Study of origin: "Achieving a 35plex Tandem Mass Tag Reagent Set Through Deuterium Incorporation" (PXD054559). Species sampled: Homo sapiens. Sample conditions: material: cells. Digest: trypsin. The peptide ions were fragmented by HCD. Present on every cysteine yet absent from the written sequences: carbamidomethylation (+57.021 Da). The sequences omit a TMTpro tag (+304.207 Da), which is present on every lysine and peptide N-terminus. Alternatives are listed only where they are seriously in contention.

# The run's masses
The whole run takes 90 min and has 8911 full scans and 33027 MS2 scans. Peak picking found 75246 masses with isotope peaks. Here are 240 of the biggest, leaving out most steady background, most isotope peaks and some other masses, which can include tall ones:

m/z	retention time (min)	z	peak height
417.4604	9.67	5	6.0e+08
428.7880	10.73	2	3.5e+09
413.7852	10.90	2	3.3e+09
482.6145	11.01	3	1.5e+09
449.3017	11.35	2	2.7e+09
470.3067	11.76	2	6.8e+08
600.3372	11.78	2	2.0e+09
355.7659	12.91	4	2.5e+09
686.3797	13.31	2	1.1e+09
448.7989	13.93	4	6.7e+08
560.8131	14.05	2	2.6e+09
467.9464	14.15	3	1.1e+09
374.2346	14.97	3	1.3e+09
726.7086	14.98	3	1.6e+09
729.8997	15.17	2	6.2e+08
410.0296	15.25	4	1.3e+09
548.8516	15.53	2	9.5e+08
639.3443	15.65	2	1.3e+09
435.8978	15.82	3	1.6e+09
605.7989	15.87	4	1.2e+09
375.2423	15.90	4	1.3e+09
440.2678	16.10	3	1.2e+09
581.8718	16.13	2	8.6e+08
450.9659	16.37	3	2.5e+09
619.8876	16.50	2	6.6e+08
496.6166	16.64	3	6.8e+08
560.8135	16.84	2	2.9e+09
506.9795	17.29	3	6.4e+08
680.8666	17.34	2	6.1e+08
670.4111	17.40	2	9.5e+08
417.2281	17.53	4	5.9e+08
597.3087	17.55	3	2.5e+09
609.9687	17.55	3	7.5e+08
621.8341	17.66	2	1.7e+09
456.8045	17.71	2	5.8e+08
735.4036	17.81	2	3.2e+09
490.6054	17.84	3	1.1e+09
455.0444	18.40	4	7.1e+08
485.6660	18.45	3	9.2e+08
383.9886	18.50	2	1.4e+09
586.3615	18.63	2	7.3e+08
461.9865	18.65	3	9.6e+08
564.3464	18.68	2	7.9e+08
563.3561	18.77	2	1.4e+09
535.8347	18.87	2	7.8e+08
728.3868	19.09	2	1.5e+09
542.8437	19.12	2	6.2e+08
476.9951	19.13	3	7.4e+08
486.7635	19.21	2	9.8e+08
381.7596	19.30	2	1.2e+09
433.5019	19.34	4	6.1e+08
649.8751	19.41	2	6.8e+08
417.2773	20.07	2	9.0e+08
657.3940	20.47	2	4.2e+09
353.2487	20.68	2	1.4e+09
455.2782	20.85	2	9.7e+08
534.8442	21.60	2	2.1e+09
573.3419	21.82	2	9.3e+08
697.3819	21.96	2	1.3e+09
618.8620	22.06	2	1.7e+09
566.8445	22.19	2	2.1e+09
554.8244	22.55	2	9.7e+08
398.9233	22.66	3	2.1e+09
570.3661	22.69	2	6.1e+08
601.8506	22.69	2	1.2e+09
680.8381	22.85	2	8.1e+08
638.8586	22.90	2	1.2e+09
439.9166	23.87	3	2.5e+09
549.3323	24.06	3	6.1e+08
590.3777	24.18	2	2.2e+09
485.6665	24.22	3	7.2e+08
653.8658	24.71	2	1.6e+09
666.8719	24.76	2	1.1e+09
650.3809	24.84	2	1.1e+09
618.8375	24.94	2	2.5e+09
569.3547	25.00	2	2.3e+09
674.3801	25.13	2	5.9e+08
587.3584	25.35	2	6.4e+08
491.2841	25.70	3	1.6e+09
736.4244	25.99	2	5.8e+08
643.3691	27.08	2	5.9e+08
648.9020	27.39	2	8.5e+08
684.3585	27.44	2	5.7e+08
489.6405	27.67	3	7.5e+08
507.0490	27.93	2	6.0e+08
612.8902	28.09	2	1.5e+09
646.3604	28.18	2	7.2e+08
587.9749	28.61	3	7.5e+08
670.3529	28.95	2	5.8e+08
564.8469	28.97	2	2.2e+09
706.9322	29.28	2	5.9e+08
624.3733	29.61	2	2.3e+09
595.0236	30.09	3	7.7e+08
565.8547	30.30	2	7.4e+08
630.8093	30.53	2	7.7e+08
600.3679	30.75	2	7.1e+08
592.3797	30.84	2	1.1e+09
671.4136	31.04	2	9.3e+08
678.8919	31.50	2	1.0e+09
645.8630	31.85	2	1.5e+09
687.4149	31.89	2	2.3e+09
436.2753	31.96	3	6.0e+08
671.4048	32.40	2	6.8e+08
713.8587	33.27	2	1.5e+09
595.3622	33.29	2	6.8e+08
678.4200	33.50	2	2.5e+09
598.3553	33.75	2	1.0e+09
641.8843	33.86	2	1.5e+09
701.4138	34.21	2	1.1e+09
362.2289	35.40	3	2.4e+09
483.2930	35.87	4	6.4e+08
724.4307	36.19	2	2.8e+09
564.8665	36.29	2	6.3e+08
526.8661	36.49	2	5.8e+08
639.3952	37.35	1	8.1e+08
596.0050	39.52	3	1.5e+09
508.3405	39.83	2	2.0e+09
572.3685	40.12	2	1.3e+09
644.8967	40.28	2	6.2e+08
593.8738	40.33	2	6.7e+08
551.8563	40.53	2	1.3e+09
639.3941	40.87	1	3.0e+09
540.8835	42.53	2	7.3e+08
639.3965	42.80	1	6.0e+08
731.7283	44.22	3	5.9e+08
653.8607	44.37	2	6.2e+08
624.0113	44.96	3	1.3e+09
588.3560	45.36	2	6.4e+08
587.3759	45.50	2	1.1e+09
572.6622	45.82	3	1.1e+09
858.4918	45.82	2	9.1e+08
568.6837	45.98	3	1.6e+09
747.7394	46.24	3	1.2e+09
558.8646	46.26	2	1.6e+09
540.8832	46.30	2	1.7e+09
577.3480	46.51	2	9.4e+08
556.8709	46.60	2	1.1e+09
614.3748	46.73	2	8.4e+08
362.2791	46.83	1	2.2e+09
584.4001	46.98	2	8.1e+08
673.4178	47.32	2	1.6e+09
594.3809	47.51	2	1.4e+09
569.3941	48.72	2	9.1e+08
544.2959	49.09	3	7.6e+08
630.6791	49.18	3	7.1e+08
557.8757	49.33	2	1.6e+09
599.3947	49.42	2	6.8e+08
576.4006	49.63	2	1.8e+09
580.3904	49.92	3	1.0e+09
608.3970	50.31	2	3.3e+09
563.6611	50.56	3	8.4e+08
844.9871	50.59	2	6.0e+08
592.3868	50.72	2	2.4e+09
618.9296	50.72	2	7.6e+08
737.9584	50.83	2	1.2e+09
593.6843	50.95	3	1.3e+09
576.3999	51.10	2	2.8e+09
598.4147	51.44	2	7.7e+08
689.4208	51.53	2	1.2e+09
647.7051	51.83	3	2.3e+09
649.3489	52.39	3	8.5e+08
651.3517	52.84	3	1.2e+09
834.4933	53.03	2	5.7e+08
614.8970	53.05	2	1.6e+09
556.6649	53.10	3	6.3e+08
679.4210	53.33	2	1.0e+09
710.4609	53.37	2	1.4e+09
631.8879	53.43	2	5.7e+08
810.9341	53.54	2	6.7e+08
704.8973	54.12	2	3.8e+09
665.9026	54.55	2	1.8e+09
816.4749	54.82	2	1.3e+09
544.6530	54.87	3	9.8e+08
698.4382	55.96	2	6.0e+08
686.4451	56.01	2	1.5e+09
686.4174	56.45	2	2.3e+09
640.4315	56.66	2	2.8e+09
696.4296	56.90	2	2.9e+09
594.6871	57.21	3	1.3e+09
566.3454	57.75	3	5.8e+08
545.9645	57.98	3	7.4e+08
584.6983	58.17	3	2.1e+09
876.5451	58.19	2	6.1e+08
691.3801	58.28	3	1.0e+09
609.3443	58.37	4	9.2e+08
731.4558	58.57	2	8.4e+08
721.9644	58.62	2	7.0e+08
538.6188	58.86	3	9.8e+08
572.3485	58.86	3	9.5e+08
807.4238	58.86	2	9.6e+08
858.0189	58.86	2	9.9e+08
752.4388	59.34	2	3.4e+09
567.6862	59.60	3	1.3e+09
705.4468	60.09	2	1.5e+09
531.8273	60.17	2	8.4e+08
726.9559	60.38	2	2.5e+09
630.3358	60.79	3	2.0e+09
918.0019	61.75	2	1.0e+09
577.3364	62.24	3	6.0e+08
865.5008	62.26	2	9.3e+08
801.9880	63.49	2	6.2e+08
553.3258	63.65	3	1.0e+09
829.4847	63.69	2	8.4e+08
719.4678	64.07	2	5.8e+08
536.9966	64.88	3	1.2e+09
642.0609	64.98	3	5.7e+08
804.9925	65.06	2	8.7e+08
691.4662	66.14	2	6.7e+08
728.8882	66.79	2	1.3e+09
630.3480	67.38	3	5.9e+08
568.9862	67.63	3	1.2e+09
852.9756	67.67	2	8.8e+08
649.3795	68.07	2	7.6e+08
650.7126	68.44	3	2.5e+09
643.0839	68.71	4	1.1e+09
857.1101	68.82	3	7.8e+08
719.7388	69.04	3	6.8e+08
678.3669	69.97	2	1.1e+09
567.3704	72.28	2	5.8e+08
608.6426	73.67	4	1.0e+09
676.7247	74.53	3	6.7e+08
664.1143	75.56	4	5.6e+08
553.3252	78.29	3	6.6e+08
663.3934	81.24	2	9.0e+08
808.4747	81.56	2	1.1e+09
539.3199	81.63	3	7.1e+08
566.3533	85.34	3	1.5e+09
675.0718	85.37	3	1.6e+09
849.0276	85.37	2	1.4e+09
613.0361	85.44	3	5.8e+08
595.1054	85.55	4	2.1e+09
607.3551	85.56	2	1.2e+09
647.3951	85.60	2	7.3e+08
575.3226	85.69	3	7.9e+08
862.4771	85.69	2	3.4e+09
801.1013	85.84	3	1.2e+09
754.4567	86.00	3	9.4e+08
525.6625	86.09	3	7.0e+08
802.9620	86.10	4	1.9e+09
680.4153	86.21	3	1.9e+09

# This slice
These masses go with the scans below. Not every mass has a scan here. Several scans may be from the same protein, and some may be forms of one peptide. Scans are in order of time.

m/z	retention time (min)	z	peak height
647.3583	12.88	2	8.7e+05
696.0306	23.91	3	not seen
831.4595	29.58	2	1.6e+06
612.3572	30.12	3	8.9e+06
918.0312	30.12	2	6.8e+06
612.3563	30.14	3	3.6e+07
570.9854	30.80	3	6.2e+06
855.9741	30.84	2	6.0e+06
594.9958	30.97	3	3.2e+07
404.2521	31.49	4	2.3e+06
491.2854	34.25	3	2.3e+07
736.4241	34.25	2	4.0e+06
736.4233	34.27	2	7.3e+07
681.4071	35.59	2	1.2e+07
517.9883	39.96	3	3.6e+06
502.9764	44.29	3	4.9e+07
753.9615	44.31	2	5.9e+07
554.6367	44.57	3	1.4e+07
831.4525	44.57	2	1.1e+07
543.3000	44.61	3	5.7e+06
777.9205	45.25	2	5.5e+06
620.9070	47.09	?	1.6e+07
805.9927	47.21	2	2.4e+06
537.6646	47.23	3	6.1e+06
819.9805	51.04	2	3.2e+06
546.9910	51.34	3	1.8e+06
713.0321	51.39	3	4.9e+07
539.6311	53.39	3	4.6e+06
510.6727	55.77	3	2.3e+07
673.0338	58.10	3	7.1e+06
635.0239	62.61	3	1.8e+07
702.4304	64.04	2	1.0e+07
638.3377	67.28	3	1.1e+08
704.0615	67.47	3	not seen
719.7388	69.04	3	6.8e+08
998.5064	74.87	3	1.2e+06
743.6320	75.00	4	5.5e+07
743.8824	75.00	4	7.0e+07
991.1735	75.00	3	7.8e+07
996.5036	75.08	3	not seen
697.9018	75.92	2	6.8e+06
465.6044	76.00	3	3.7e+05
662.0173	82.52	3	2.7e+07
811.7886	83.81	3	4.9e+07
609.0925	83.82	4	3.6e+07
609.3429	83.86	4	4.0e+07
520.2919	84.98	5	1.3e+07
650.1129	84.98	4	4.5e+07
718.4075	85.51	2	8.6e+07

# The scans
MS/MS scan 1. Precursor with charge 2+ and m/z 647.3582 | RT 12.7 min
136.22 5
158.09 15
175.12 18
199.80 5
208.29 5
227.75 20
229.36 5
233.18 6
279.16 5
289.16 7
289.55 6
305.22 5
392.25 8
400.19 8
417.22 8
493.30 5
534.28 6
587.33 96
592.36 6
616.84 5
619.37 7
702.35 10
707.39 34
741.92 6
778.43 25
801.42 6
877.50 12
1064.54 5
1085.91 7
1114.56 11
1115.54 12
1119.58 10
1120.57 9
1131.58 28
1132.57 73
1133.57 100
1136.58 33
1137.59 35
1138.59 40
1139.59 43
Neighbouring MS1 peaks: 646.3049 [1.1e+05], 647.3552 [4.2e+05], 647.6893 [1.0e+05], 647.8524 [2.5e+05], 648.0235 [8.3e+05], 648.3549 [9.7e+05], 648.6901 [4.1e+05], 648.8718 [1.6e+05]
Candidate peptides: {"STVDAVQGGR": "almost certain"}
Protein: E3 ubiquitin-protein ligase RNF31 (RNF31, Q96EP0)
Fragment assignments: y1-NH3 = 158.09 | y1 = 175.12 | y3 = 289.16 | tag ion = 305.22 | b1 = 392.25 | y4-NH3 = 400.19 | y4 = 417.22 | b2 = 493.30 | y6 = 587.33 | b3 = 592.36 | y7 = 702.35 | b4 = 707.39 | b5 = 778.43 | y8 = 801.42 | b6 = 877.50 | b9 = 1119.58

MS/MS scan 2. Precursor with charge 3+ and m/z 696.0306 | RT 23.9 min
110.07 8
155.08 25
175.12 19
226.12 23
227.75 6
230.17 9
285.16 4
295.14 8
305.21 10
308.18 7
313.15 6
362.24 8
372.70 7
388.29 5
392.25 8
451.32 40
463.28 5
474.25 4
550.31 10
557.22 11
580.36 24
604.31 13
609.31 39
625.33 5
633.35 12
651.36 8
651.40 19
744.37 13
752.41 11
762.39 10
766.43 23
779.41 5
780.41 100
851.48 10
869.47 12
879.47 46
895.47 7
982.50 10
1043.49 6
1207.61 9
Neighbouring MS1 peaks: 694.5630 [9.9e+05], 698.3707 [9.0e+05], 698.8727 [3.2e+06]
Candidate peptides: {"SASTEVPGASEDAEK": "almost certain"}
Protein: Axin-1 (AXIN1, O15169)
Fragment assignments: int(PG) = 155.08 | int(PGA) = 226.12 | tag ion = 305.21 | int(PGAS) = 313.15 | b1 = 392.25 | y1 = 451.32 | b2 = 463.28 | b3 = 550.31 | int(PGASED) = 557.22 | y2 = 580.36 | y9²⁺ = 604.31 | b4-H2O = 633.35 | b4 = 651.36 | y3 = 651.40 | a5 = 752.41 | b5-H2O = 762.39 | y4 = 766.43 | b5 = 780.41 | a6 = 851.48 | b6 = 879.47 | y5 = 895.47 | y6 = 982.50 | y9 = 1207.61

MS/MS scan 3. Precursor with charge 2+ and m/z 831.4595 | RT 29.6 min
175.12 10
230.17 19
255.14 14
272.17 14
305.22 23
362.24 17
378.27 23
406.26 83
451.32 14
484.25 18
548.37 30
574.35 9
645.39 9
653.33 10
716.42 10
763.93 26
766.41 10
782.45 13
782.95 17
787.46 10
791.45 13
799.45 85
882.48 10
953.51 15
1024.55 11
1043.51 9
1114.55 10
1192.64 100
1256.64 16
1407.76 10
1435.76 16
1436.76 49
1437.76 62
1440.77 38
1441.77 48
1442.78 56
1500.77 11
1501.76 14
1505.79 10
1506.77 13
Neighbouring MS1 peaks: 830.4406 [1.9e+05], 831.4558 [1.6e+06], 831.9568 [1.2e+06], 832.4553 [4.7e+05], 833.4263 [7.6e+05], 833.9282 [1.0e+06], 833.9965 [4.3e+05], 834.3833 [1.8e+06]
Candidate peptides: {"TPAAAAAM[Oxidation]NLASPR": "highly likely"}
Protein: Serine/arginine repetitive matrix protein 2 (SRRM2, Q9UQ35)
Fragment assignments: y1 = 175.12 | y2-NH3 = 255.14 | y2 = 272.17 | tag ion = 305.22 | a1 = 378.27 | b1 = 406.26 | b3 = 574.35 | b4 = 645.39 | b5 = 716.42 | b6 = 787.46 | p-CH4SO²⁺ = 799.45 | y9-CH4SO = 882.48 | y10-CH4SO = 953.51 | y11-CH4SO = 1024.55 | y13-CH4SO = 1192.64 | y13 = 1256.64

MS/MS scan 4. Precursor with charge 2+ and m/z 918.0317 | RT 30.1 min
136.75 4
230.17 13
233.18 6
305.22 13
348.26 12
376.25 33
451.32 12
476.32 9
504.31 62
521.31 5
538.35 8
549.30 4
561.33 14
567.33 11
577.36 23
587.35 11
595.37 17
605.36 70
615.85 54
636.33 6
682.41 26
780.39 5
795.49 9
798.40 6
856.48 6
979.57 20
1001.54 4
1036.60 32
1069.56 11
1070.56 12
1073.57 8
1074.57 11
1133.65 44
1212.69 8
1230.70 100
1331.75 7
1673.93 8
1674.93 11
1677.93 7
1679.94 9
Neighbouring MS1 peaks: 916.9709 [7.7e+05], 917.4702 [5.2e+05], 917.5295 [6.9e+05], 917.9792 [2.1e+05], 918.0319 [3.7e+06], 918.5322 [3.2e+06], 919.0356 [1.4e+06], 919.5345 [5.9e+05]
Candidate peptides: {"AQTPPGPSLSGSK": "almost certain"}
Protein: Serine/arginine repetitive matrix protein 2 (SRRM2, Q9UQ35)
Fragment assignments: tag ion = 305.22 | a1 = 348.26 | b1 = 376.25 | y1 = 451.32 | a2 = 476.32 | b2 = 504.31 | y2 = 538.35 | int(PPGPSL) = 549.30 | y9²⁺ = 567.33 | a3 = 577.36 | b3-H2O = 587.35 | y3 = 595.37 | b3 = 605.36 | y10²⁺ = 615.85 | y4 = 682.41 | y5 = 795.49 | b6 = 856.48 | y7 = 979.57 | y8 = 1036.60 | y9 = 1133.65 | y10-H2O = 1212.69 | y10 = 1230.70 | y11 = 1331.75

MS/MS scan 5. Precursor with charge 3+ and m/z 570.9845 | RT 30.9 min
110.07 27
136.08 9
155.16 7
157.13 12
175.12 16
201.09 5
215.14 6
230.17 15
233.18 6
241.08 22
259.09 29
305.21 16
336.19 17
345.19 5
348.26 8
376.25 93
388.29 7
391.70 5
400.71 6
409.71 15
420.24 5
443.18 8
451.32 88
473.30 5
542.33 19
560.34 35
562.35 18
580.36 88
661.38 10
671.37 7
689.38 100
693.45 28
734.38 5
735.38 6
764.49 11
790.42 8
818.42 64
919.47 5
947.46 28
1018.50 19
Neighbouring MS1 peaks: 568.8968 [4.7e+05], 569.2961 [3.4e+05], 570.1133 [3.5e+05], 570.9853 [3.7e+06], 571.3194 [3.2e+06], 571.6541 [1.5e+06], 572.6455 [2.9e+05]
Candidate peptides: {"APSEEEALEK": "almost certain"}
Protein: Probable ATP-dependent RNA helicase DHX34 (DHX34, Q14147)
Fragment assignments: int(EA) = 201.09 | int(EE-H2O) = 241.08 | int(EE) = 259.09 | tag ion = 305.21 | a1 = 348.26 | b1 = 376.25 | int(PSEE) = 443.18 | y1 = 451.32 | b2 = 473.30 | b3-H2O = 542.33 | b3 = 560.34 | y2-H2O = 562.35 | y2 = 580.36 | a4 = 661.38 | b4-H2O = 671.37 | b4 = 689.38 | y3 = 693.45 | y4 = 764.49 | a5 = 790.42 | b5 = 818.42 | a6 = 919.47 | b6 = 947.46 | b7 = 1018.50

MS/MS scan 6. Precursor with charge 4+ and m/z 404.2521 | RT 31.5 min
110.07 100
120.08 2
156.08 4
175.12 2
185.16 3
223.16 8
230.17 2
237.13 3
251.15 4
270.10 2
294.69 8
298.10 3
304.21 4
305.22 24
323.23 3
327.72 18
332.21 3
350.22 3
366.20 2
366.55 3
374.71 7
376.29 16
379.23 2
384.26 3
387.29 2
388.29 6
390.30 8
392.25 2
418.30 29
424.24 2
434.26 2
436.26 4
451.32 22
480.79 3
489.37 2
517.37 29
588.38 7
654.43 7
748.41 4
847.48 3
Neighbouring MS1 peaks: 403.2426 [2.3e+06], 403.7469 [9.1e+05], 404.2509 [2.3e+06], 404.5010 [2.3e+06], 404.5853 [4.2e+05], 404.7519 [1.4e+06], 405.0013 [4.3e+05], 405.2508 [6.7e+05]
Candidate peptides: {"LVHIVCHK": "almost certain"}
Protein: DNA fragmentation factor subunit beta (DFFB, O76075)
Fragment assignments: H immonium = 110.07 | int(HI-CO) = 223.16 | int(VH) = 237.13 | int(HI) = 251.15 | int(CH-CO) = 270.10 | y2²⁺ = 294.69 | int(CH) = 298.10 | tag ion = 305.22 | b3²⁺ = 327.72 | int(VHI) = 350.22 | y3-NH3²⁺ = 366.20 | y6³⁺ = 366.55 | y3²⁺ = 374.71 | b4²⁺ = 384.26 | a1 = 390.30 | b1 = 418.30 | y4²⁺ = 424.24 | y1 = 451.32 | y5²⁺ = 480.79 | a2 = 489.37 | b2 = 517.37 | y2 = 588.38 | b3 = 654.43 | y3 = 748.41 | y4 = 847.48

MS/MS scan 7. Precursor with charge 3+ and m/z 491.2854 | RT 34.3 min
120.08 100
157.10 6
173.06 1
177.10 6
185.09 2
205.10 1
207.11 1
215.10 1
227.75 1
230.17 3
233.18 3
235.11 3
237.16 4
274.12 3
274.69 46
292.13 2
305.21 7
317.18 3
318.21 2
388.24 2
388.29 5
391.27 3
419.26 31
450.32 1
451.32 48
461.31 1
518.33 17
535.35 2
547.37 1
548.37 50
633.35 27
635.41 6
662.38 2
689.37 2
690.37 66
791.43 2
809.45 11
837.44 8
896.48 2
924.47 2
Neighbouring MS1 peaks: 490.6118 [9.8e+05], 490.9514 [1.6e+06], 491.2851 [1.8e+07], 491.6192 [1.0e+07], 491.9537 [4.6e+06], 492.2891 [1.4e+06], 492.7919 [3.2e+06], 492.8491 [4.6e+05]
Candidate peptides: {"NVDGFSPK": "almost certain"}
Protein: CCA tRNA nucleotidyltransferase 1, mitochondrial (TRNT1, Q96Q11)
Fragment assignments: F immonium = 120.08 | int(SP-CO) = 157.10 | int(DG) = 173.06 | int(GF-CO) = 177.10 | int(SP) = 185.09 | int(GF) = 205.10 | int(FS-CO) = 207.11 | int(VD) = 215.10 | int(FS) = 235.11 | int(GFS-H2O) = 274.12 | y2²⁺ = 274.69 | int(GFS) = 292.13 | tag ion = 305.21 | y3²⁺ = 318.21 | a1 = 391.27 | b1 = 419.26 | y1 = 451.32 | b2 = 518.33 | y2 = 548.37 | b3 = 633.35 | y3 = 635.41 | a4 = 662.38 | b4 = 690.37 | a5 = 809.45 | b5 = 837.44 | a6 = 896.48 | b6 = 924.47

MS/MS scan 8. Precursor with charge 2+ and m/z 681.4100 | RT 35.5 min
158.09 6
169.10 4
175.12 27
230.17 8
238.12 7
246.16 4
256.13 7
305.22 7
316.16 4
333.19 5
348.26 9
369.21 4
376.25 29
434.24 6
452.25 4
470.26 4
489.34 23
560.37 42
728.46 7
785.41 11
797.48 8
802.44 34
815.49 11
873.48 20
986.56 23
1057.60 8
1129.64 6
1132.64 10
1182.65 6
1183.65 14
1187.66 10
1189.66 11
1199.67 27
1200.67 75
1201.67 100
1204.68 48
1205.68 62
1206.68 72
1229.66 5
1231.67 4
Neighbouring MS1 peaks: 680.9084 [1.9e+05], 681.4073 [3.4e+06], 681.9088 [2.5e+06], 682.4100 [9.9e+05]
Candidate peptides: {"ALAPASLTSAR": "almost certain"}
Protein: Serine/arginine repetitive matrix protein 2 (SRRM2, Q9UQ35)
Fragment assignments: y1-NH3 = 158.09 | y1 = 175.12 | int(PAS-H2O) = 238.12 | y2 = 246.16 | int(PAS) = 256.13 | tag ion = 305.22 | y3-NH3 = 316.16 | y3 = 333.19 | a1 = 348.26 | int(PASL) = 369.21 | b1 = 376.25 | y4 = 434.24 | int(PASLT) = 470.26 | b2 = 489.34 | b3 = 560.37 | b5 = 728.46 | y8-NH3 = 785.41 | b6-H2O = 797.48 | y8 = 802.44 | b6 = 815.49 | y9 = 873.48 | y10 = 986.56

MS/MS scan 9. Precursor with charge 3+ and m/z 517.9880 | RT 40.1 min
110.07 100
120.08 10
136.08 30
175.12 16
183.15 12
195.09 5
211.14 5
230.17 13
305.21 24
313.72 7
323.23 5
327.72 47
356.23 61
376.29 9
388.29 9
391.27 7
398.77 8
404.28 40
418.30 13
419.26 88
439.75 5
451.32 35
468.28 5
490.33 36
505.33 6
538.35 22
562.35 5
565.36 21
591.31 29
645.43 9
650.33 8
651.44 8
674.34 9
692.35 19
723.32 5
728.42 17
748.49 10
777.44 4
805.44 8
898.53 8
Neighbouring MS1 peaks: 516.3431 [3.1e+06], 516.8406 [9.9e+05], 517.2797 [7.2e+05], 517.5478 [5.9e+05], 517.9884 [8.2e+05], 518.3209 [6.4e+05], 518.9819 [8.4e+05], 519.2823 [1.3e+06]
Candidate peptides: {"VLHGLYNK": "almost certain"}
Protein: AP-4 complex accessory subunit RUSC2 (RUSC2, Q8N2Y8)
Fragment assignments: H immonium = 110.07 | Y immonium = 136.08 | int(HG) = 195.09 | tag ion = 305.21 | b3²⁺ = 327.72 | b4²⁺ = 356.23 | a1 = 376.29 | b1 = 404.28 | y1 = 451.32 | y2 = 565.36 | y3 = 728.42 | y5 = 898.53

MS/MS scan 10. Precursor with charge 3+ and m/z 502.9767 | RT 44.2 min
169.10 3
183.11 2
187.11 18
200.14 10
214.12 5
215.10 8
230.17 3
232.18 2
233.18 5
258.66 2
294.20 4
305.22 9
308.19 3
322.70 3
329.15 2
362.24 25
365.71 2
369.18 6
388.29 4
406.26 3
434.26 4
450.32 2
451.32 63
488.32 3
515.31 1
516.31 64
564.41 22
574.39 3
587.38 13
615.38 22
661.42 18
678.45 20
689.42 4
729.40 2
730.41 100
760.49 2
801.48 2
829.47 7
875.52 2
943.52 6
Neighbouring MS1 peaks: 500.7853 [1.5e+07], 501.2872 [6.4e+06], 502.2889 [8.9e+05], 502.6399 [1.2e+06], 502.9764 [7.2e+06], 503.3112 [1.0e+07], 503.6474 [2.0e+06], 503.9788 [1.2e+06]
Candidate peptides: {"GPGVDVNLK": "almost certain"}
Protein: Neuroblast differentiation-associated protein AHNAK (AHNAK, Q09666)
Fragment assignments: int(VD-CO) = 187.11 | int(VN) = 214.12 | int(VD) = 215.10 | tag ion = 305.22 | int(DVN) = 329.15 | b1 = 362.24 | int(PGVD) = 369.18 | y1 = 451.32 | a3 = 488.32 | b3 = 516.31 | y2 = 564.41 | a4 = 587.38 | b4 = 615.38 | y3-NH3 = 661.42 | y3 = 678.45 | b5 = 730.41 | y4-NH3 = 760.49 | a6 = 801.48 | b6 = 829.47 | y5-NH3 = 875.52 | b7 = 943.52

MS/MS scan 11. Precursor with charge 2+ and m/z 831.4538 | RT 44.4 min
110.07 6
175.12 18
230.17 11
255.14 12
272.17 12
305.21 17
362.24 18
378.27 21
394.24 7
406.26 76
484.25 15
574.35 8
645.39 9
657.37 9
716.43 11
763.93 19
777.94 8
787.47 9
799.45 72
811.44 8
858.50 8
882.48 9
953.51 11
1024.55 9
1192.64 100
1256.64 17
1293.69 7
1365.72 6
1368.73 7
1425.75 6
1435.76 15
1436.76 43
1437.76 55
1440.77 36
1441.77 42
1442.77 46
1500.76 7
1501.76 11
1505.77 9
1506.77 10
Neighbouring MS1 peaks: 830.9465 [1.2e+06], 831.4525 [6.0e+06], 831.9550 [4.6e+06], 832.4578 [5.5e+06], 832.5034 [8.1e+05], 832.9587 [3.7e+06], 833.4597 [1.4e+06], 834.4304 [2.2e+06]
The same precursor as scan 3, but 15 min later. The peaks in common include scan 3's b1, b3, b4, b5, b6, y1, y2 and y13.
Candidate peptides: {"TPAAAAAM[Oxidation]NLASPR": "almost certain"}
Protein: Serine/arginine repetitive matrix protein 2 (SRRM2, Q9UQ35)
Fragment assignments: y1 = 175.12 | y2-NH3 = 255.14 | y2 = 272.17 | tag ion = 305.21 | a1 = 378.27 | b1 = 406.26 | b3 = 574.35 | b4 = 645.39 | y6 = 657.37 | b5 = 716.43 | b6 = 787.47 | p-CH4SO²⁺ = 799.45 | y8-CH4SO = 811.44 | b7 = 858.50 | y9-CH4SO = 882.48 | y10-CH4SO = 953.51 | y11-CH4SO = 1024.55 | y13-CH4SO = 1192.64 | y13 = 1256.64

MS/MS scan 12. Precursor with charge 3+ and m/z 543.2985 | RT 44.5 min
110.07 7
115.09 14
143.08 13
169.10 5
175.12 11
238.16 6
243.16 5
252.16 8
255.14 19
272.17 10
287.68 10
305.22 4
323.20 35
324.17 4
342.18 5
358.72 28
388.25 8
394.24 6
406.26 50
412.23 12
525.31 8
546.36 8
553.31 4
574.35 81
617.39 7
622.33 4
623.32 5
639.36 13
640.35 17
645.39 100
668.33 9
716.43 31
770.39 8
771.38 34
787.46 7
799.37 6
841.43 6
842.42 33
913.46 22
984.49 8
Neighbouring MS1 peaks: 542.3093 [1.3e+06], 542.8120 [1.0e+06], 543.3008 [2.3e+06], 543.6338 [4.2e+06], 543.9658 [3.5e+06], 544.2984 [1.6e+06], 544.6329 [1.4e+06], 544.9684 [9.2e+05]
Compared with scan 11, the neutral mass is about 34.02 Da lighter. The peaks in common include scan 11's b1, b3, b4, b5, b6, y1 and y2.
Candidate peptides: {"TPAAAAAMNLAS[Dehydrated]PR": "highly likely"}
Protein: Serine/arginine repetitive matrix protein 2 (SRRM2, Q9UQ35)
Fragment assignments: int(AA-CO) = 115.09 | int(AA) = 143.08 | int(PA) = 169.10 | y1 = 175.12 | y2-NH3 = 255.14 | y2 = 272.17 | tag ion = 305.22 | y3-NH3 = 324.17 | b1 = 406.26 | y4 = 412.23 | y5 = 525.31 | a3 = 546.36 | b3 = 574.35 | a4 = 617.39 | y6-NH3 = 622.33 | y6 = 639.36 | b4 = 645.39 | b5 = 716.43 | y7 = 770.39 | b6 = 787.46 | y8 = 841.43

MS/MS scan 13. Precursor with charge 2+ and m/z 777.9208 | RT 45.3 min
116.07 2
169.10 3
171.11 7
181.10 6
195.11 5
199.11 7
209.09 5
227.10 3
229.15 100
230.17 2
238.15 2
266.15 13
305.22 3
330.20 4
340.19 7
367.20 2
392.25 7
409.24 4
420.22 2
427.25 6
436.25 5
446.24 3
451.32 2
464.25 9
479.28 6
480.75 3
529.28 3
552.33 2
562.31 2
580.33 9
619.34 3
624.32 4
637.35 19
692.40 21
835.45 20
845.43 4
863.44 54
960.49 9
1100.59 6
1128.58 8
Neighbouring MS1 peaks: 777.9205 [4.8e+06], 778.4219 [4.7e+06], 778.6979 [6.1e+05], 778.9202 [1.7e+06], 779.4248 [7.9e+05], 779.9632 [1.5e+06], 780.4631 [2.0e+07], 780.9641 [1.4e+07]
Candidate peptides: {"SSTGPEPPAPTPL": "almost certain"}
Protein: Serine/arginine repetitive matrix protein 2 (SRRM2, Q9UQ35)
Fragment assignments: int(PA) = 169.10 | int(PT-CO) = 171.11 | int(PT-H2O) = 181.10 | int(PP) = 195.11 | int(PT) = 199.11 | int(PE-H2O) = 209.09 | int(PE) = 227.10 | y2 = 229.15 | int(PPA) = 266.15 | tag ion = 305.22 | y3 = 330.20 | int(PAPT) = 367.20 | b1 = 392.25 | y4-H2O = 409.24 | y4 = 427.25 | int(PPAPT) = 464.25 | b2 = 479.28 | a3 = 552.33 | b3-H2O = 562.31 | b3 = 580.33 | b4-H2O = 619.34 | b4 = 637.35 | y7 = 692.40 | a6 = 835.45 | b6-H2O = 845.43 | b6 = 863.44 | b7 = 960.49 | a9 = 1100.59 | b9 = 1128.58

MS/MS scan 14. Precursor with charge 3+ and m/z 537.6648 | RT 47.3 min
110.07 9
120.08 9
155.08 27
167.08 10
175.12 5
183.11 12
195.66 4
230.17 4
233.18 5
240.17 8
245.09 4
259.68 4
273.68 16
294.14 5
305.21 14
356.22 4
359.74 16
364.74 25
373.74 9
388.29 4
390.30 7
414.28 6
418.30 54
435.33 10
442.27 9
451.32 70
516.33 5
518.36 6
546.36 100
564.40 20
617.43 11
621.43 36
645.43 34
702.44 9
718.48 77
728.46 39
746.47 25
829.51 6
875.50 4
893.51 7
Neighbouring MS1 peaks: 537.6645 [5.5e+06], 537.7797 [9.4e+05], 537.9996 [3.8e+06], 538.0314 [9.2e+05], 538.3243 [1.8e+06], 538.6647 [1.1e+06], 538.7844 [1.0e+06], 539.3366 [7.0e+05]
Candidate peptides: {"LQVTM[Oxidation]PGIK": "almost certain"}
Protein: Neuroblast differentiation-associated protein AHNAK (AHNAK, Q09666)
Fragment assignments: int(PG) = 155.08 | int(M[Oxidation]P) = 245.09 | tag ion = 305.21 | y4²⁺ = 359.74 | a1 = 390.30 | b1 = 418.30 | y1 = 451.32 | p-CH4SO³⁺ = 516.33 | a2 = 518.36 | b2 = 546.36 | y2 = 564.40 | a3 = 617.43 | y3 = 621.43 | b3 = 645.43 | y4 = 718.48 | b4-H2O = 728.46 | b4 = 746.47 | b5-CH4SO = 829.51 | b5-H2O = 875.50 | b5 = 893.51

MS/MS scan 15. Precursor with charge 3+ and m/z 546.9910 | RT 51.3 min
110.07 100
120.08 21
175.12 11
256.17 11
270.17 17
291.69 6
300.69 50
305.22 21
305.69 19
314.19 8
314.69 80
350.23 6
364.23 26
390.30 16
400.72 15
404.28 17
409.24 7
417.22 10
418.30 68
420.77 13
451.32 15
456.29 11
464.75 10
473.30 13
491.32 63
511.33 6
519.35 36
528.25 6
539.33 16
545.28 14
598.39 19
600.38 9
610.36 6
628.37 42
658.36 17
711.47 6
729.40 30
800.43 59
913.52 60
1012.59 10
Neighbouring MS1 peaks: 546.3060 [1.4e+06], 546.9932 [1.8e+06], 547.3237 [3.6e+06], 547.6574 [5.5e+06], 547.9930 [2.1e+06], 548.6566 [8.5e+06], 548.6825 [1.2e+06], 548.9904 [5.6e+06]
Candidate peptides: {"PHFNQLFK": "almost certain"}
Protein: LIM domain and actin-binding protein 1 (LIMA1, Q9UHB6)
Fragment assignments: H immonium = 110.07 | F immonium = 120.08 | b2²⁺ = 270.17 | tag ion = 305.22 | b4²⁺ = 400.72 | y1 = 451.32 | b5²⁺ = 464.75 | a2 = 511.33 | b2 = 539.33 | y2 = 598.39 | y3 = 711.47 | b4 = 800.43

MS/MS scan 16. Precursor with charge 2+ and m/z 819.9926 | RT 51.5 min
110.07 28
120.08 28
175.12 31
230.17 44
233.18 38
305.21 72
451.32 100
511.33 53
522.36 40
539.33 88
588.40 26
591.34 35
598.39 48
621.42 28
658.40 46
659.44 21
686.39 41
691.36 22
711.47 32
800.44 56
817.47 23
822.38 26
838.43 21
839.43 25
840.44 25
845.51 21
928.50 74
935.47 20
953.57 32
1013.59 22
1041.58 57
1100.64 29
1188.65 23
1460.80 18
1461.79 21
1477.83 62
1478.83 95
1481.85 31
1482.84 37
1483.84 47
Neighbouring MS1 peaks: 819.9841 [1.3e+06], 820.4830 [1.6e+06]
Same neutral mass as scan 15, at another charge and at about the same time. Shared peaks include that scan's b2, b4, y1, y2 and y3.
Candidate peptides: {"PHFNQLFK": "highly likely"}
Protein: LIM domain and actin-binding protein 1 (LIMA1, Q9UHB6)
Fragment assignments: H immonium = 110.07 | F immonium = 120.08 | tag ion = 305.21 | y1 = 451.32 | a2 = 511.33 | b2 = 539.33 | y2 = 598.39 | a3 = 658.40 | b3 = 686.39 | y3 = 711.47 | b4 = 800.44 | b5 = 928.50 | y5 = 953.57 | a6 = 1013.59 | b6 = 1041.58 | y6 = 1100.64 | b7 = 1188.65

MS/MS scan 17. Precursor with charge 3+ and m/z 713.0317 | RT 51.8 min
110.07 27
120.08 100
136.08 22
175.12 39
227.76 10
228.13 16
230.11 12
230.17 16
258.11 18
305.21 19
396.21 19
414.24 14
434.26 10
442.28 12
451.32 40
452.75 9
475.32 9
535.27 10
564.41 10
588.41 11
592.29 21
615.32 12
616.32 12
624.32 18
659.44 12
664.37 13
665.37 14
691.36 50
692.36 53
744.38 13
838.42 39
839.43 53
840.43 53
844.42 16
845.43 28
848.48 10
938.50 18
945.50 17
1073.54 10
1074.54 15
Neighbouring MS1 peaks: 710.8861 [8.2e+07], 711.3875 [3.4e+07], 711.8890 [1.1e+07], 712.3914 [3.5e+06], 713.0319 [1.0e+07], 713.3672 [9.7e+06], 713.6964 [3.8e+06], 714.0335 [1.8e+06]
Candidate peptides: {"DDGVFVQEVTQNSPAAR": "almost certain"}
Protein: Neuroblast differentiation-associated protein AHNAK (AHNAK, Q09666)
Fragment assignments: F immonium = 120.08 | y1 = 175.12 | tag ion = 305.21 | y4 = 414.24 | b2 = 535.27 | b3 = 592.29 | y6 = 615.32 | b4 = 691.36 | b5 = 838.42 | y8 = 844.42

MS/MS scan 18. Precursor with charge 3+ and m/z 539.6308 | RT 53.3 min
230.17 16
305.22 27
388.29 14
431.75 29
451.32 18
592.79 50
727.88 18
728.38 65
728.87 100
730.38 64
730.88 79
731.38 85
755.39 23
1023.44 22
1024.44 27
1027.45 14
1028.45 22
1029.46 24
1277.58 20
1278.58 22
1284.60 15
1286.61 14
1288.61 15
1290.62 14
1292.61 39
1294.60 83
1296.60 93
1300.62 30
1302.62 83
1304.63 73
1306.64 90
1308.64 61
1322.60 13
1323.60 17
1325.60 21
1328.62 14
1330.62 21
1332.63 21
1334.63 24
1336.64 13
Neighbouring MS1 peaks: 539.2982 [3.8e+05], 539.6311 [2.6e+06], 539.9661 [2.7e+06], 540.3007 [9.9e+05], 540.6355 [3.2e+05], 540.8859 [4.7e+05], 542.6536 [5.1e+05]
Candidate peptides: unknown

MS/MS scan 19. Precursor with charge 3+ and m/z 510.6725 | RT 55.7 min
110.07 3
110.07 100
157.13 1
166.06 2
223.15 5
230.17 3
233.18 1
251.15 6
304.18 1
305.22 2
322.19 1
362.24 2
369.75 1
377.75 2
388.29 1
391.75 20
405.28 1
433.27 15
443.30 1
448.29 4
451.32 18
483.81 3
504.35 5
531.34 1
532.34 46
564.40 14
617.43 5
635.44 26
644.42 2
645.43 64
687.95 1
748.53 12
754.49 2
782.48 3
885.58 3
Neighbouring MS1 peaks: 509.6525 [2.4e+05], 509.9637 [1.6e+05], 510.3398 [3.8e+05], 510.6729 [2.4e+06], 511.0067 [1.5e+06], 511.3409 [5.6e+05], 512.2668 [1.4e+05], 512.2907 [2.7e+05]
Candidate peptides: {"VQLHLLAK": "highly likely", "VQLHLALK": "less likely"}
The peaks leave doubt about the order of one residue pair.
Protein: Coiled-coil domain-containing protein 73 (CCDC73, Q6ZRK6)
Fragment assignments (first sequence): H immonium = 110.07 | int(LH-CO) = 223.15 | int(LH) = 251.15 | tag ion = 305.22 | b4²⁺ = 391.75 | y5²⁺ = 443.30 | b5²⁺ = 448.29 | y1 = 451.32 | a2 = 504.35 | b7-H2O²⁺ = 531.34 | b2 = 532.34 | a3 = 617.43 | y3 = 635.44 | b3 = 645.43 | y4 = 748.53 | a4 = 754.49 | b4 = 782.48 | y5 = 885.58

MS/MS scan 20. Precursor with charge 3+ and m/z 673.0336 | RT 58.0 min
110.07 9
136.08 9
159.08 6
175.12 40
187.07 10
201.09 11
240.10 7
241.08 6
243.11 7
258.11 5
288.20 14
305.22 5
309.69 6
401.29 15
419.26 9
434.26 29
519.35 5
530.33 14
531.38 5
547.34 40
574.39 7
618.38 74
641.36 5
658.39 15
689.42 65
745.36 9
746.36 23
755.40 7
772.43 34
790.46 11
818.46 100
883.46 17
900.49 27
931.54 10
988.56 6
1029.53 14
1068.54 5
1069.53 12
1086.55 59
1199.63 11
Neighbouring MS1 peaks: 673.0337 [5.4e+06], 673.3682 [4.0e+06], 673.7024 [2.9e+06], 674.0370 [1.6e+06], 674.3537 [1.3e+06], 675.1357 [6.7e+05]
Candidate peptides: {"EIAAELGEQNQELIR": "almost certain"}
Protein: Nucleolar protein 9 (NOP9, Q86U38)
Fragment assignments: int(GE-CO) = 159.08 | y1 = 175.12 | int(GE) = 187.07 | int(AE) = 201.09 | int(EQ-H2O) = 240.10 | int(QN) = 243.11 | int(EQ) = 258.11 | y2 = 288.20 | tag ion = 305.22 | y3 = 401.29 | b1 = 434.26 | a2 = 519.35 | y4 = 530.33 | b2 = 547.34 | b3 = 618.38 | y5-NH3 = 641.36 | y5 = 658.39 | b4 = 689.42 | y6-NH3 = 755.40 | y6 = 772.43 | a5 = 790.46 | b5 = 818.46 | y7-NH3 = 883.46 | y7 = 900.49 | b6 = 931.54 | b7 = 988.56 | y8 = 1029.53 | y9-H2O = 1068.54 | y9-NH3 = 1069.53 | y9 = 1086.55 | y10 = 1199.63

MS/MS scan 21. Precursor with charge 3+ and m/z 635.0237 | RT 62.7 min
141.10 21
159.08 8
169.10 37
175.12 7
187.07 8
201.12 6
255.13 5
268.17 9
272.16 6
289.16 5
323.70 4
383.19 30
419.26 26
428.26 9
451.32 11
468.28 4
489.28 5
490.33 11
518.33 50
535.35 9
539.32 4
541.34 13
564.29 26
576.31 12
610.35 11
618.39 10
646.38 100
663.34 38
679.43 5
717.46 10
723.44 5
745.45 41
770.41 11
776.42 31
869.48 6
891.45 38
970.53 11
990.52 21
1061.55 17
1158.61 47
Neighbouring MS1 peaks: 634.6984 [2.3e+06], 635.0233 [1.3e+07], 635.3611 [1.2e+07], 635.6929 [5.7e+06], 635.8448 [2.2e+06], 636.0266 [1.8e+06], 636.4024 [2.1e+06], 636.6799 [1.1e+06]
Candidate peptides: {"GGVQVPAVDISSSLGGR": "almost certain"}
Protein: Neuroblast differentiation-associated protein AHNAK (AHNAK, Q09666)
Fragment assignments: int(PA-CO) = 141.10 | int(PA) = 169.10 | y1 = 175.12 | int(IS) = 201.12 | int(VPA) = 268.17 | y3 = 289.16 | int(PAVD) = 383.19 | b2 = 419.26 | y5 = 489.28 | a3 = 490.33 | b3 = 518.33 | y6 = 576.31 | a4 = 618.39 | b4 = 646.38 | y7 = 663.34 | a5 = 717.46 | b5 = 745.45 | y8 = 776.42 | y9 = 891.45 | y10 = 990.52 | y11 = 1061.55 | y12 = 1158.61

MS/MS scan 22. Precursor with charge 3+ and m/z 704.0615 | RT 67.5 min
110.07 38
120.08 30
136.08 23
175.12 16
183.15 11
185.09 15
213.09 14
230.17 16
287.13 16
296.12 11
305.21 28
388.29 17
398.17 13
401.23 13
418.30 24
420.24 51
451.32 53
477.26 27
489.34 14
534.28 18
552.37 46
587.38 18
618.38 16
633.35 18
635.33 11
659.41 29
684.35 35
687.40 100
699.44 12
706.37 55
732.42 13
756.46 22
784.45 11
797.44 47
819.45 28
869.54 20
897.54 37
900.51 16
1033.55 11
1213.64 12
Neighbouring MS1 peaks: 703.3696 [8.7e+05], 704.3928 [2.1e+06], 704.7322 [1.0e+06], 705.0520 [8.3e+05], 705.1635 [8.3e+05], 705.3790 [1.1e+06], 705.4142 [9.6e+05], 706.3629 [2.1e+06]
Candidate peptides: {"N[Deamidated]GPLPIPSEGSGFTK": "almost certain"}
Protein: Proteasome adapter and scaffold protein ECM29 (ECPAS, Q5VYK3)
Fragment assignments: F immonium = 120.08 | int(PS) = 185.09 | tag ion = 305.21 | b1 = 420.24 | y1 = 451.32 | b2 = 477.26 | y2 = 552.37 | a4 = 659.41 | b4 = 687.40 | y3 = 699.44 | y4 = 756.46 | b5 = 784.45 | a6 = 869.54 | b6 = 897.54 | y6 = 900.51 | y9 = 1213.64

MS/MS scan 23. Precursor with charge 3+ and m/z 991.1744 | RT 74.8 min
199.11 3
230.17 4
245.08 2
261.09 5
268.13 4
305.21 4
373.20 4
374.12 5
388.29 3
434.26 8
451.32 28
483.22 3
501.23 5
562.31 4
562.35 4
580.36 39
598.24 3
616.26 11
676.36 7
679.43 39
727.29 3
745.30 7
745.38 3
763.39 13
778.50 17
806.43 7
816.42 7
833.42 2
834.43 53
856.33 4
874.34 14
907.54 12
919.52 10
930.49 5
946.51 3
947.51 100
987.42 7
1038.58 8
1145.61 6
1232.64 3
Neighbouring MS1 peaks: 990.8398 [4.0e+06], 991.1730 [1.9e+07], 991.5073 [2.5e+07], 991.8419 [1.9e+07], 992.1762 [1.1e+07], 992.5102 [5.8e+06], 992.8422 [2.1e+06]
Candidate peptides: {"EQNSALPTSSQDEELMEVVEK": "almost certain"}
Protein: Serine/arginine repetitive matrix protein 2 (SRRM2, Q9UQ35)
Fragment assignments: int(PT) = 199.11 | int(DE) = 245.08 | int(ME) = 261.09 | tag ion = 305.21 | int(DEE) = 374.12 | b1 = 434.26 | y1 = 451.32 | int(PTSSQ) = 501.23 | b2 = 562.31 | y2-H2O = 562.35 | y2 = 580.36 | int(PTSSQD) = 616.26 | b3 = 676.36 | y3 = 679.43 | b4-H2O = 745.38 | b4 = 763.39 | y4 = 778.50 | a5 = 806.43 | b5-H2O = 816.42 | b5 = 834.43 | y5 = 907.54 | a6 = 919.52 | b6-NH3 = 930.49 | b6 = 947.51 | y6 = 1038.58 | b8 = 1145.61 | b9 = 1232.64

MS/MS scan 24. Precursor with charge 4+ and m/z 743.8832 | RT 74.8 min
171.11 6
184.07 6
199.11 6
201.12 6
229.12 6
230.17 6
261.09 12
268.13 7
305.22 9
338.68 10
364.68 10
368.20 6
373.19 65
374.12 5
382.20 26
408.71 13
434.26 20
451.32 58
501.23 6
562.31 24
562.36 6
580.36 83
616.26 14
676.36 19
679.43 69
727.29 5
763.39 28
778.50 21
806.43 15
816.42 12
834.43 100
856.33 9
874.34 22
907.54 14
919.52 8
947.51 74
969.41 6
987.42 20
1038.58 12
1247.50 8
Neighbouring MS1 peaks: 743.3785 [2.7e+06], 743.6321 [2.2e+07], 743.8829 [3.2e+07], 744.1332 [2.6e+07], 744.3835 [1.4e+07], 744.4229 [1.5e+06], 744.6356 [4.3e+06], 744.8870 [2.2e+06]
Candidate peptides: {"EQNSALPTSSQDEELMEVVEK as its M+1 isotope": "almost certain"}
Protein: Serine/arginine repetitive matrix protein 2 (SRRM2, Q9UQ35)
Fragment assignments: int(PT-CO) = 171.11 | int(PT) = 199.11 | int(EV-CO) = 201.12 | int(EV) = 229.12 | int(ME) = 261.09 | tag ion = 305.22 | int(DEE) = 374.12 | b1 = 434.26 | y1 = 451.32 | int(PTSSQ) = 501.23 | b2 = 562.31 | y2 = 580.36 | int(PTSSQD) = 616.26 | b3 = 676.36 | y3 = 679.43 | b4 = 763.39 | y4 = 778.50 | a5 = 806.43 | b5-H2O = 816.42 | b5 = 834.43 | y5 = 907.54 | a6 = 919.52 | b6 = 947.51 | y6 = 1038.58

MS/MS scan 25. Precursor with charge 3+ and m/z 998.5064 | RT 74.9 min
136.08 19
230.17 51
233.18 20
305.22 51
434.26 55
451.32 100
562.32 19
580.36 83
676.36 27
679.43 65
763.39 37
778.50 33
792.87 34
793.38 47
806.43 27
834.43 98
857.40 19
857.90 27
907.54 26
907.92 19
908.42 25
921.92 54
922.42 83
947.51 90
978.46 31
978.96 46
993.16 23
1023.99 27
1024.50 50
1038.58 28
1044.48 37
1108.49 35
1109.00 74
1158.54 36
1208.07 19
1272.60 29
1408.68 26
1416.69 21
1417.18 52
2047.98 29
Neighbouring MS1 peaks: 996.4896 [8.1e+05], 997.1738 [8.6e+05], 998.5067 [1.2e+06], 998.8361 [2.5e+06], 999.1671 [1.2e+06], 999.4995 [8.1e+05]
Relative to scan 23, the neutral mass is about 22.00 Da heavier. The peaks in common include that scan's b5, b6, y1, y2, y3, y4, y5 and y6.
Candidate peptides: {"EQNSALPTSSQDEELMEVVEK and a sodium ion in place of a proton (+21.982 Da), position not fixed by the fragments": "highly likely"}
Protein: Serine/arginine repetitive matrix protein 2 (SRRM2, Q9UQ35)
Fragment assignments: tag ion = 305.22 | b1 = 434.26 | y1 = 451.32 | b2 = 562.32 | y2 = 580.36 | b3 = 676.36 | y3 = 679.43 | b4 = 763.39 | y4 = 778.50 | a5 = 806.43 | b5 = 834.43 | y5 = 907.54 | b6 = 947.51 | y15²⁺ = 1023.99 | y15²⁺ M+1 = 1024.50 | y6 = 1038.58 | y19-NH3²⁺ = 1208.07

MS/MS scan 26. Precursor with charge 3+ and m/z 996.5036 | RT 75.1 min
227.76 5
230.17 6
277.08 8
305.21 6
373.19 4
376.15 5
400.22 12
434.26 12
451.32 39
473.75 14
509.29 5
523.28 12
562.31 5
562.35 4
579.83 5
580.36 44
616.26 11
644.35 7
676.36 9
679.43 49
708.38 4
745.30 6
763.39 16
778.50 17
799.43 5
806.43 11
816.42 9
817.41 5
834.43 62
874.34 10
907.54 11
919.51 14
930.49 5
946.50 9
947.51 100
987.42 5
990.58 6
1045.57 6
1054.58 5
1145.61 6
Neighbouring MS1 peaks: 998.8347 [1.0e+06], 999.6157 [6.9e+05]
Relative to scan 23, this peptide measures about 15.99 Da heavier. Shared peaks include that scan's b5, b6, b8, y1, y2, y3, y4 and y5. Shifted by that mass: scan 23's y6 to 1054.58.
Candidate peptides: {"EQNSALPTSSQDEELM[Oxidation]EVVEK": "almost certain"}
Protein: Serine/arginine repetitive matrix protein 2 (SRRM2, Q9UQ35)
Fragment assignments: int(M[Oxidation]E) = 277.08 | tag ion = 305.21 | int(M[Oxidation]EV) = 376.15 | b1 = 434.26 | y1 = 451.32 | b2 = 562.31 | y2-H2O = 562.35 | y2 = 580.36 | int(PTSSQD) = 616.26 | b3 = 676.36 | y3 = 679.43 | b4 = 763.39 | y4 = 778.50 | a5 = 806.43 | b5-H2O = 816.42 | b5 = 834.43 | y5 = 907.54 | a6 = 919.51 | b6-NH3 = 930.49 | b6 = 947.51 | y6-CH4SO = 990.58 | y6 = 1054.58 | b8 = 1145.61

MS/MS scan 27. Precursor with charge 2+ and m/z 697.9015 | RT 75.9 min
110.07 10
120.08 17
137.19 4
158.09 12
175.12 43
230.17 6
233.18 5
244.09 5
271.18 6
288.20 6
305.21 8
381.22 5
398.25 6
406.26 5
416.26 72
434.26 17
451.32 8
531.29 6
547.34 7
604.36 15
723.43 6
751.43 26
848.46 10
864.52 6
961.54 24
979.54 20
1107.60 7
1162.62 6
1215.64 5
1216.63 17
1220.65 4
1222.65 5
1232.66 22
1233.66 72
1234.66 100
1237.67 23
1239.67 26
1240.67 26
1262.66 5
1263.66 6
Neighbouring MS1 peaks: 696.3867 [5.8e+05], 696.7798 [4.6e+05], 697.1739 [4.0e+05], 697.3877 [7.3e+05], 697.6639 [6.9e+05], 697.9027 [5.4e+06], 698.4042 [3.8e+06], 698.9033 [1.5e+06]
Candidate peptides: {"ELGFLDQLR": "almost certain"}
Protein: EGF domain-specific O-linked N-acetylglucosamine transferase (EOGT, Q5NDL2)
Fragment assignments: F immonium = 120.08 | y1-NH3 = 158.09 | y1 = 175.12 | int(DQ) = 244.09 | y2-NH3 = 271.18 | y2 = 288.20 | tag ion = 305.21 | y3-H2O = 398.25 | a1 = 406.26 | y3 = 416.26 | b1 = 434.26 | y4 = 531.29 | b2 = 547.34 | b3 = 604.36 | a4 = 723.43 | b4 = 751.43 | y7 = 848.46 | b5 = 864.52 | y8 = 961.54 | b6 = 979.54 | b7 = 1107.60

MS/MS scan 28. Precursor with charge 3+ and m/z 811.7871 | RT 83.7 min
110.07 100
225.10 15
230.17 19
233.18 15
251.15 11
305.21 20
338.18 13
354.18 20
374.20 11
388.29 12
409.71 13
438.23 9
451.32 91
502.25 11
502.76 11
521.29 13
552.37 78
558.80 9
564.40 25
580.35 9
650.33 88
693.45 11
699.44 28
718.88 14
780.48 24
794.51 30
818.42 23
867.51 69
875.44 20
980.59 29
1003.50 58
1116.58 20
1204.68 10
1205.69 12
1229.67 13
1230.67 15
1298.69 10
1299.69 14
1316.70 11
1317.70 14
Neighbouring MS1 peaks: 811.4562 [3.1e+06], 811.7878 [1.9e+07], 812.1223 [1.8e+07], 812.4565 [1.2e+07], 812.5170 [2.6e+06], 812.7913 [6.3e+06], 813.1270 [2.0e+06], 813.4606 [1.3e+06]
Candidate peptides: {"SEEPAGQILSHLSSELK": "almost certain"}
Protein: Serine/arginine repetitive matrix protein 2 (SRRM2, Q9UQ35)
Fragment assignments: H immonium = 110.07 | int(SH) = 225.10 | int(HL) = 251.15 | tag ion = 305.21 | int(LSH) = 338.18 | int(PAGQ) = 354.18 | y1 = 451.32 | b2 = 521.29 | y2 = 564.40 | int(PAGQIL) = 580.35 | b3 = 650.33 | y3 = 693.45 | y4 = 780.48 | b5 = 818.42 | y5 = 867.51 | b6 = 875.44 | y6 = 980.59 | b7 = 1003.50 | b8 = 1116.58 | y8 = 1204.68 | y8 M+1 = 1205.69 | b9 = 1229.67 | b9 M+1 = 1230.67 | b10-H2O = 1298.69 | b10-H2O M+1 = 1299.69 | b10 = 1316.70 | b10 M+1 = 1317.70

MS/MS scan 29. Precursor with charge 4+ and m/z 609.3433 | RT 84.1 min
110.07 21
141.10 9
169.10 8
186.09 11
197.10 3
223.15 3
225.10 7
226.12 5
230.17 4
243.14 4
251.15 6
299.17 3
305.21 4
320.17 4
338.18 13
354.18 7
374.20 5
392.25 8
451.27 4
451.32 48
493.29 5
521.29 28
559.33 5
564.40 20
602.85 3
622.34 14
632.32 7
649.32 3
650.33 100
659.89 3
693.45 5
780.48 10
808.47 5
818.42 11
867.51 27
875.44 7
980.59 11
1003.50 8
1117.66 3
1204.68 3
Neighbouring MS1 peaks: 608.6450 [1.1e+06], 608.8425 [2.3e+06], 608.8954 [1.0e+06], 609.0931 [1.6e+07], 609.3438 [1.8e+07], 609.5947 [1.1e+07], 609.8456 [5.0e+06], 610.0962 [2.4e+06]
Candidate peptides: {"SEEPAGQILSHLSSELK as its M+1 isotope": "almost certain"}
Protein: Serine/arginine repetitive matrix protein 2 (SRRM2, Q9UQ35)
Fragment assignments: H immonium = 110.07 | int(PA-CO) = 141.10 | int(PA) = 169.10 | int(GQ) = 186.09 | int(SH-CO) = 197.10 | int(HL-CO) = 223.15 | int(SH) = 225.10 | int(PAG) = 226.12 | int(HL) = 251.15 | int(GQI) = 299.17 | tag ion = 305.21 | int(LSH-H2O) = 320.17 | int(LSH) = 338.18 | int(PAGQ) = 354.18 | b1 = 392.25 | int(ILSH) = 451.27 | y1 = 451.32 | a2 = 493.29 | b2 = 521.29 | y7²⁺ = 559.33 | y2 = 564.40 | y8²⁺ = 602.85 | a3 = 622.34 | b3-H2O = 632.32 | b3 = 650.33 | y3 = 693.45 | y4 = 780.48 | y12²⁺ = 808.47 | b5 = 818.42 | y5 = 867.51 | b6 = 875.44 | y6 = 980.59 | b7 = 1003.50 | y7 = 1117.66 | y8 = 1204.68

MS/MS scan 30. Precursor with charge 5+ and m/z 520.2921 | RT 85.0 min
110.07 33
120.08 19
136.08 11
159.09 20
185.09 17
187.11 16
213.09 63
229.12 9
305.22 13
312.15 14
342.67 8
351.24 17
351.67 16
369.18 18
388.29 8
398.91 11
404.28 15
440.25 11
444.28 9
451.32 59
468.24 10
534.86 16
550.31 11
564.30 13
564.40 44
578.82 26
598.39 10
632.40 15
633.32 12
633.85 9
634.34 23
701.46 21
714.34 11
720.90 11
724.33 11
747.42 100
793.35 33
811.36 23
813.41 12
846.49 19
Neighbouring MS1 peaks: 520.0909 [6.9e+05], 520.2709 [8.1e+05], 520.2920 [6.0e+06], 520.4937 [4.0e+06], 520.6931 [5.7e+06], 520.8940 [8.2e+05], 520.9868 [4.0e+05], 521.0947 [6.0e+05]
Candidate peptides: {"VDIDVPDVGVQGPDWHLK": "almost certain"}
Protein: Neuroblast differentiation-associated protein AHNAK (AHNAK, Q09666)
Fragment assignments: H immonium = 110.07 | W immonium = 159.09 | int(PD-CO) = 185.09 | int(PD) = 213.09 | int(DI) = 229.12 | tag ion = 305.22 | int(DVP) = 312.15 | y3²⁺ = 351.24 | int(PDVG) = 369.18 | b1 = 404.28 | y4²⁺ = 444.28 | y1 = 451.32 | int(PDVGV) = 468.24 | y6²⁺ = 550.31 | y2 = 564.40 | y7²⁺ = 578.82 | b3 = 632.40 | y8-H2O²⁺ = 633.85 | y8-NH3²⁺ = 634.34 | y3 = 701.46 | y10²⁺ = 720.90 | b4 = 747.42 | b5 = 846.49

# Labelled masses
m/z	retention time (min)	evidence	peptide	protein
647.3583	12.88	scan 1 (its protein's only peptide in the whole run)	STVDAVQGGR	RNF31 (rests on one peptide)
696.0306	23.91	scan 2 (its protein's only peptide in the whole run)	SASTEVPGASEDAEK	AXIN1 (rests on one peptide)
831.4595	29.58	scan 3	TPAAAAAM[Oxidation]NLASPR	SRRM2
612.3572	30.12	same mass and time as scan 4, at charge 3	AQTPPGPSLSGSK	SRRM2
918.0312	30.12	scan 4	AQTPPGPSLSGSK	SRRM2
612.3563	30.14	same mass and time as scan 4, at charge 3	AQTPPGPSLSGSK	SRRM2
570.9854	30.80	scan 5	APSEEEALEK	DHX34
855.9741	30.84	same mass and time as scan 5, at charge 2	APSEEEALEK	DHX34
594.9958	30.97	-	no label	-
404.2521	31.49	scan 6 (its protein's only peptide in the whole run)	LVHIVCHK	DFFB (rests on one peptide)
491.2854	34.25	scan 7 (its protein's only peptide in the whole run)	NVDGFSPK	TRNT1 (rests on one peptide)
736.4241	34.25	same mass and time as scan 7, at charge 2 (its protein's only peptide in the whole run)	NVDGFSPK	TRNT1 (rests on one peptide)
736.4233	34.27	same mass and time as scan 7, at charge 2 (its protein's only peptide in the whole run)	NVDGFSPK	TRNT1 (rests on one peptide)
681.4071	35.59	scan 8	ALAPASLTSAR	SRRM2
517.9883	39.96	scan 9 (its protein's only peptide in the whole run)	VLHGLYNK	RUSC2 (rests on one peptide)
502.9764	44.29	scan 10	GPGVDVNLK	AHNAK
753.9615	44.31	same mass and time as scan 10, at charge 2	GPGVDVNLK	AHNAK
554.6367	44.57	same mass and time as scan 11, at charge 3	TPAAAAAM[Oxidation]NLASPR	SRRM2
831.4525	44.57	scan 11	TPAAAAAM[Oxidation]NLASPR	SRRM2
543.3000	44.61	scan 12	TPAAAAAMNLAS[Dehydrated]PR	SRRM2
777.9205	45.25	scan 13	SSTGPEPPAPTPL	SRRM2
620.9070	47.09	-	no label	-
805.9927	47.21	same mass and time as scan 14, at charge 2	LQVTM[Oxidation]PGIK	AHNAK
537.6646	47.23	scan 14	LQVTM[Oxidation]PGIK	AHNAK
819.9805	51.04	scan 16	PHFNQLFK	LIMA1
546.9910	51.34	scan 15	PHFNQLFK	LIMA1
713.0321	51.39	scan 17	DDGVFVQEVTQNSPAAR	AHNAK
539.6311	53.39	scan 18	no label	-
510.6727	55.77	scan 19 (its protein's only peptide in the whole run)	VQLHLLAK	CCDC73 (rests on one peptide)
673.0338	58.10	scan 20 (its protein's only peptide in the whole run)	EIAAELGEQNQELIR	NOP9 (rests on one peptide)
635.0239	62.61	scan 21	GGVQVPAVDISSSLGGR	AHNAK
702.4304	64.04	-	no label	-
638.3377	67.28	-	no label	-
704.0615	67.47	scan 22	N[Deamidated]GPLPIPSEGSGFTK	ECPAS
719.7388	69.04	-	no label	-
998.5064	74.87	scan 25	EQNSALPTSSQDEELMEVVEK and a sodium ion in place of a proton (+21.982 Da), position not fixed by the fragments	SRRM2
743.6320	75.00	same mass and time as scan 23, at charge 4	EQNSALPTSSQDEELMEVVEK	SRRM2
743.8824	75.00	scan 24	EQNSALPTSSQDEELMEVVEK as its M+1 isotope	SRRM2
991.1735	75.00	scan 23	EQNSALPTSSQDEELMEVVEK	SRRM2
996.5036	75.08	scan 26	EQNSALPTSSQDEELM[Oxidation]EVVEK	SRRM2
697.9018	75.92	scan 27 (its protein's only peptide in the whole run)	ELGFLDQLR	EOGT (rests on one peptide)
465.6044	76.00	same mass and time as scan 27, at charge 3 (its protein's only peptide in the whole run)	ELGFLDQLR	EOGT (rests on one peptide)
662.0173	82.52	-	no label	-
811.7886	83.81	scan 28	SEEPAGQILSHLSSELK	SRRM2
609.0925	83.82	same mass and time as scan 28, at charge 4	SEEPAGQILSHLSSELK	SRRM2
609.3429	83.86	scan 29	SEEPAGQILSHLSSELK as its M+1 isotope	SRRM2
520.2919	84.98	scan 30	VDIDVPDVGVQGPDWHLK	AHNAK
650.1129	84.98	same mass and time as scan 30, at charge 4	VDIDVPDVGVQGPDWHLK	AHNAK
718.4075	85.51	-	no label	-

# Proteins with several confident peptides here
- Scans 3, 4, 8, 11, 12, 13, 23, 24, 25, 26, 28 and 29: 6 peptides of Serine/arginine repetitive matrix protein 2 (SRRM2, Q9UQ35). These scans cover residues 357-369, 1001-1013, 1224-1261, 2261-2274 and 2360-2370 of its 2752 residues.
- Scans 10, 14, 17, 21 and 30: 5 peptides of Neuroblast differentiation-associated protein AHNAK (AHNAK, Q09666). These scans cover residues 29-45, 244-252, 271-287, 3004-3021 and 5435-5443 of its 5890 residues.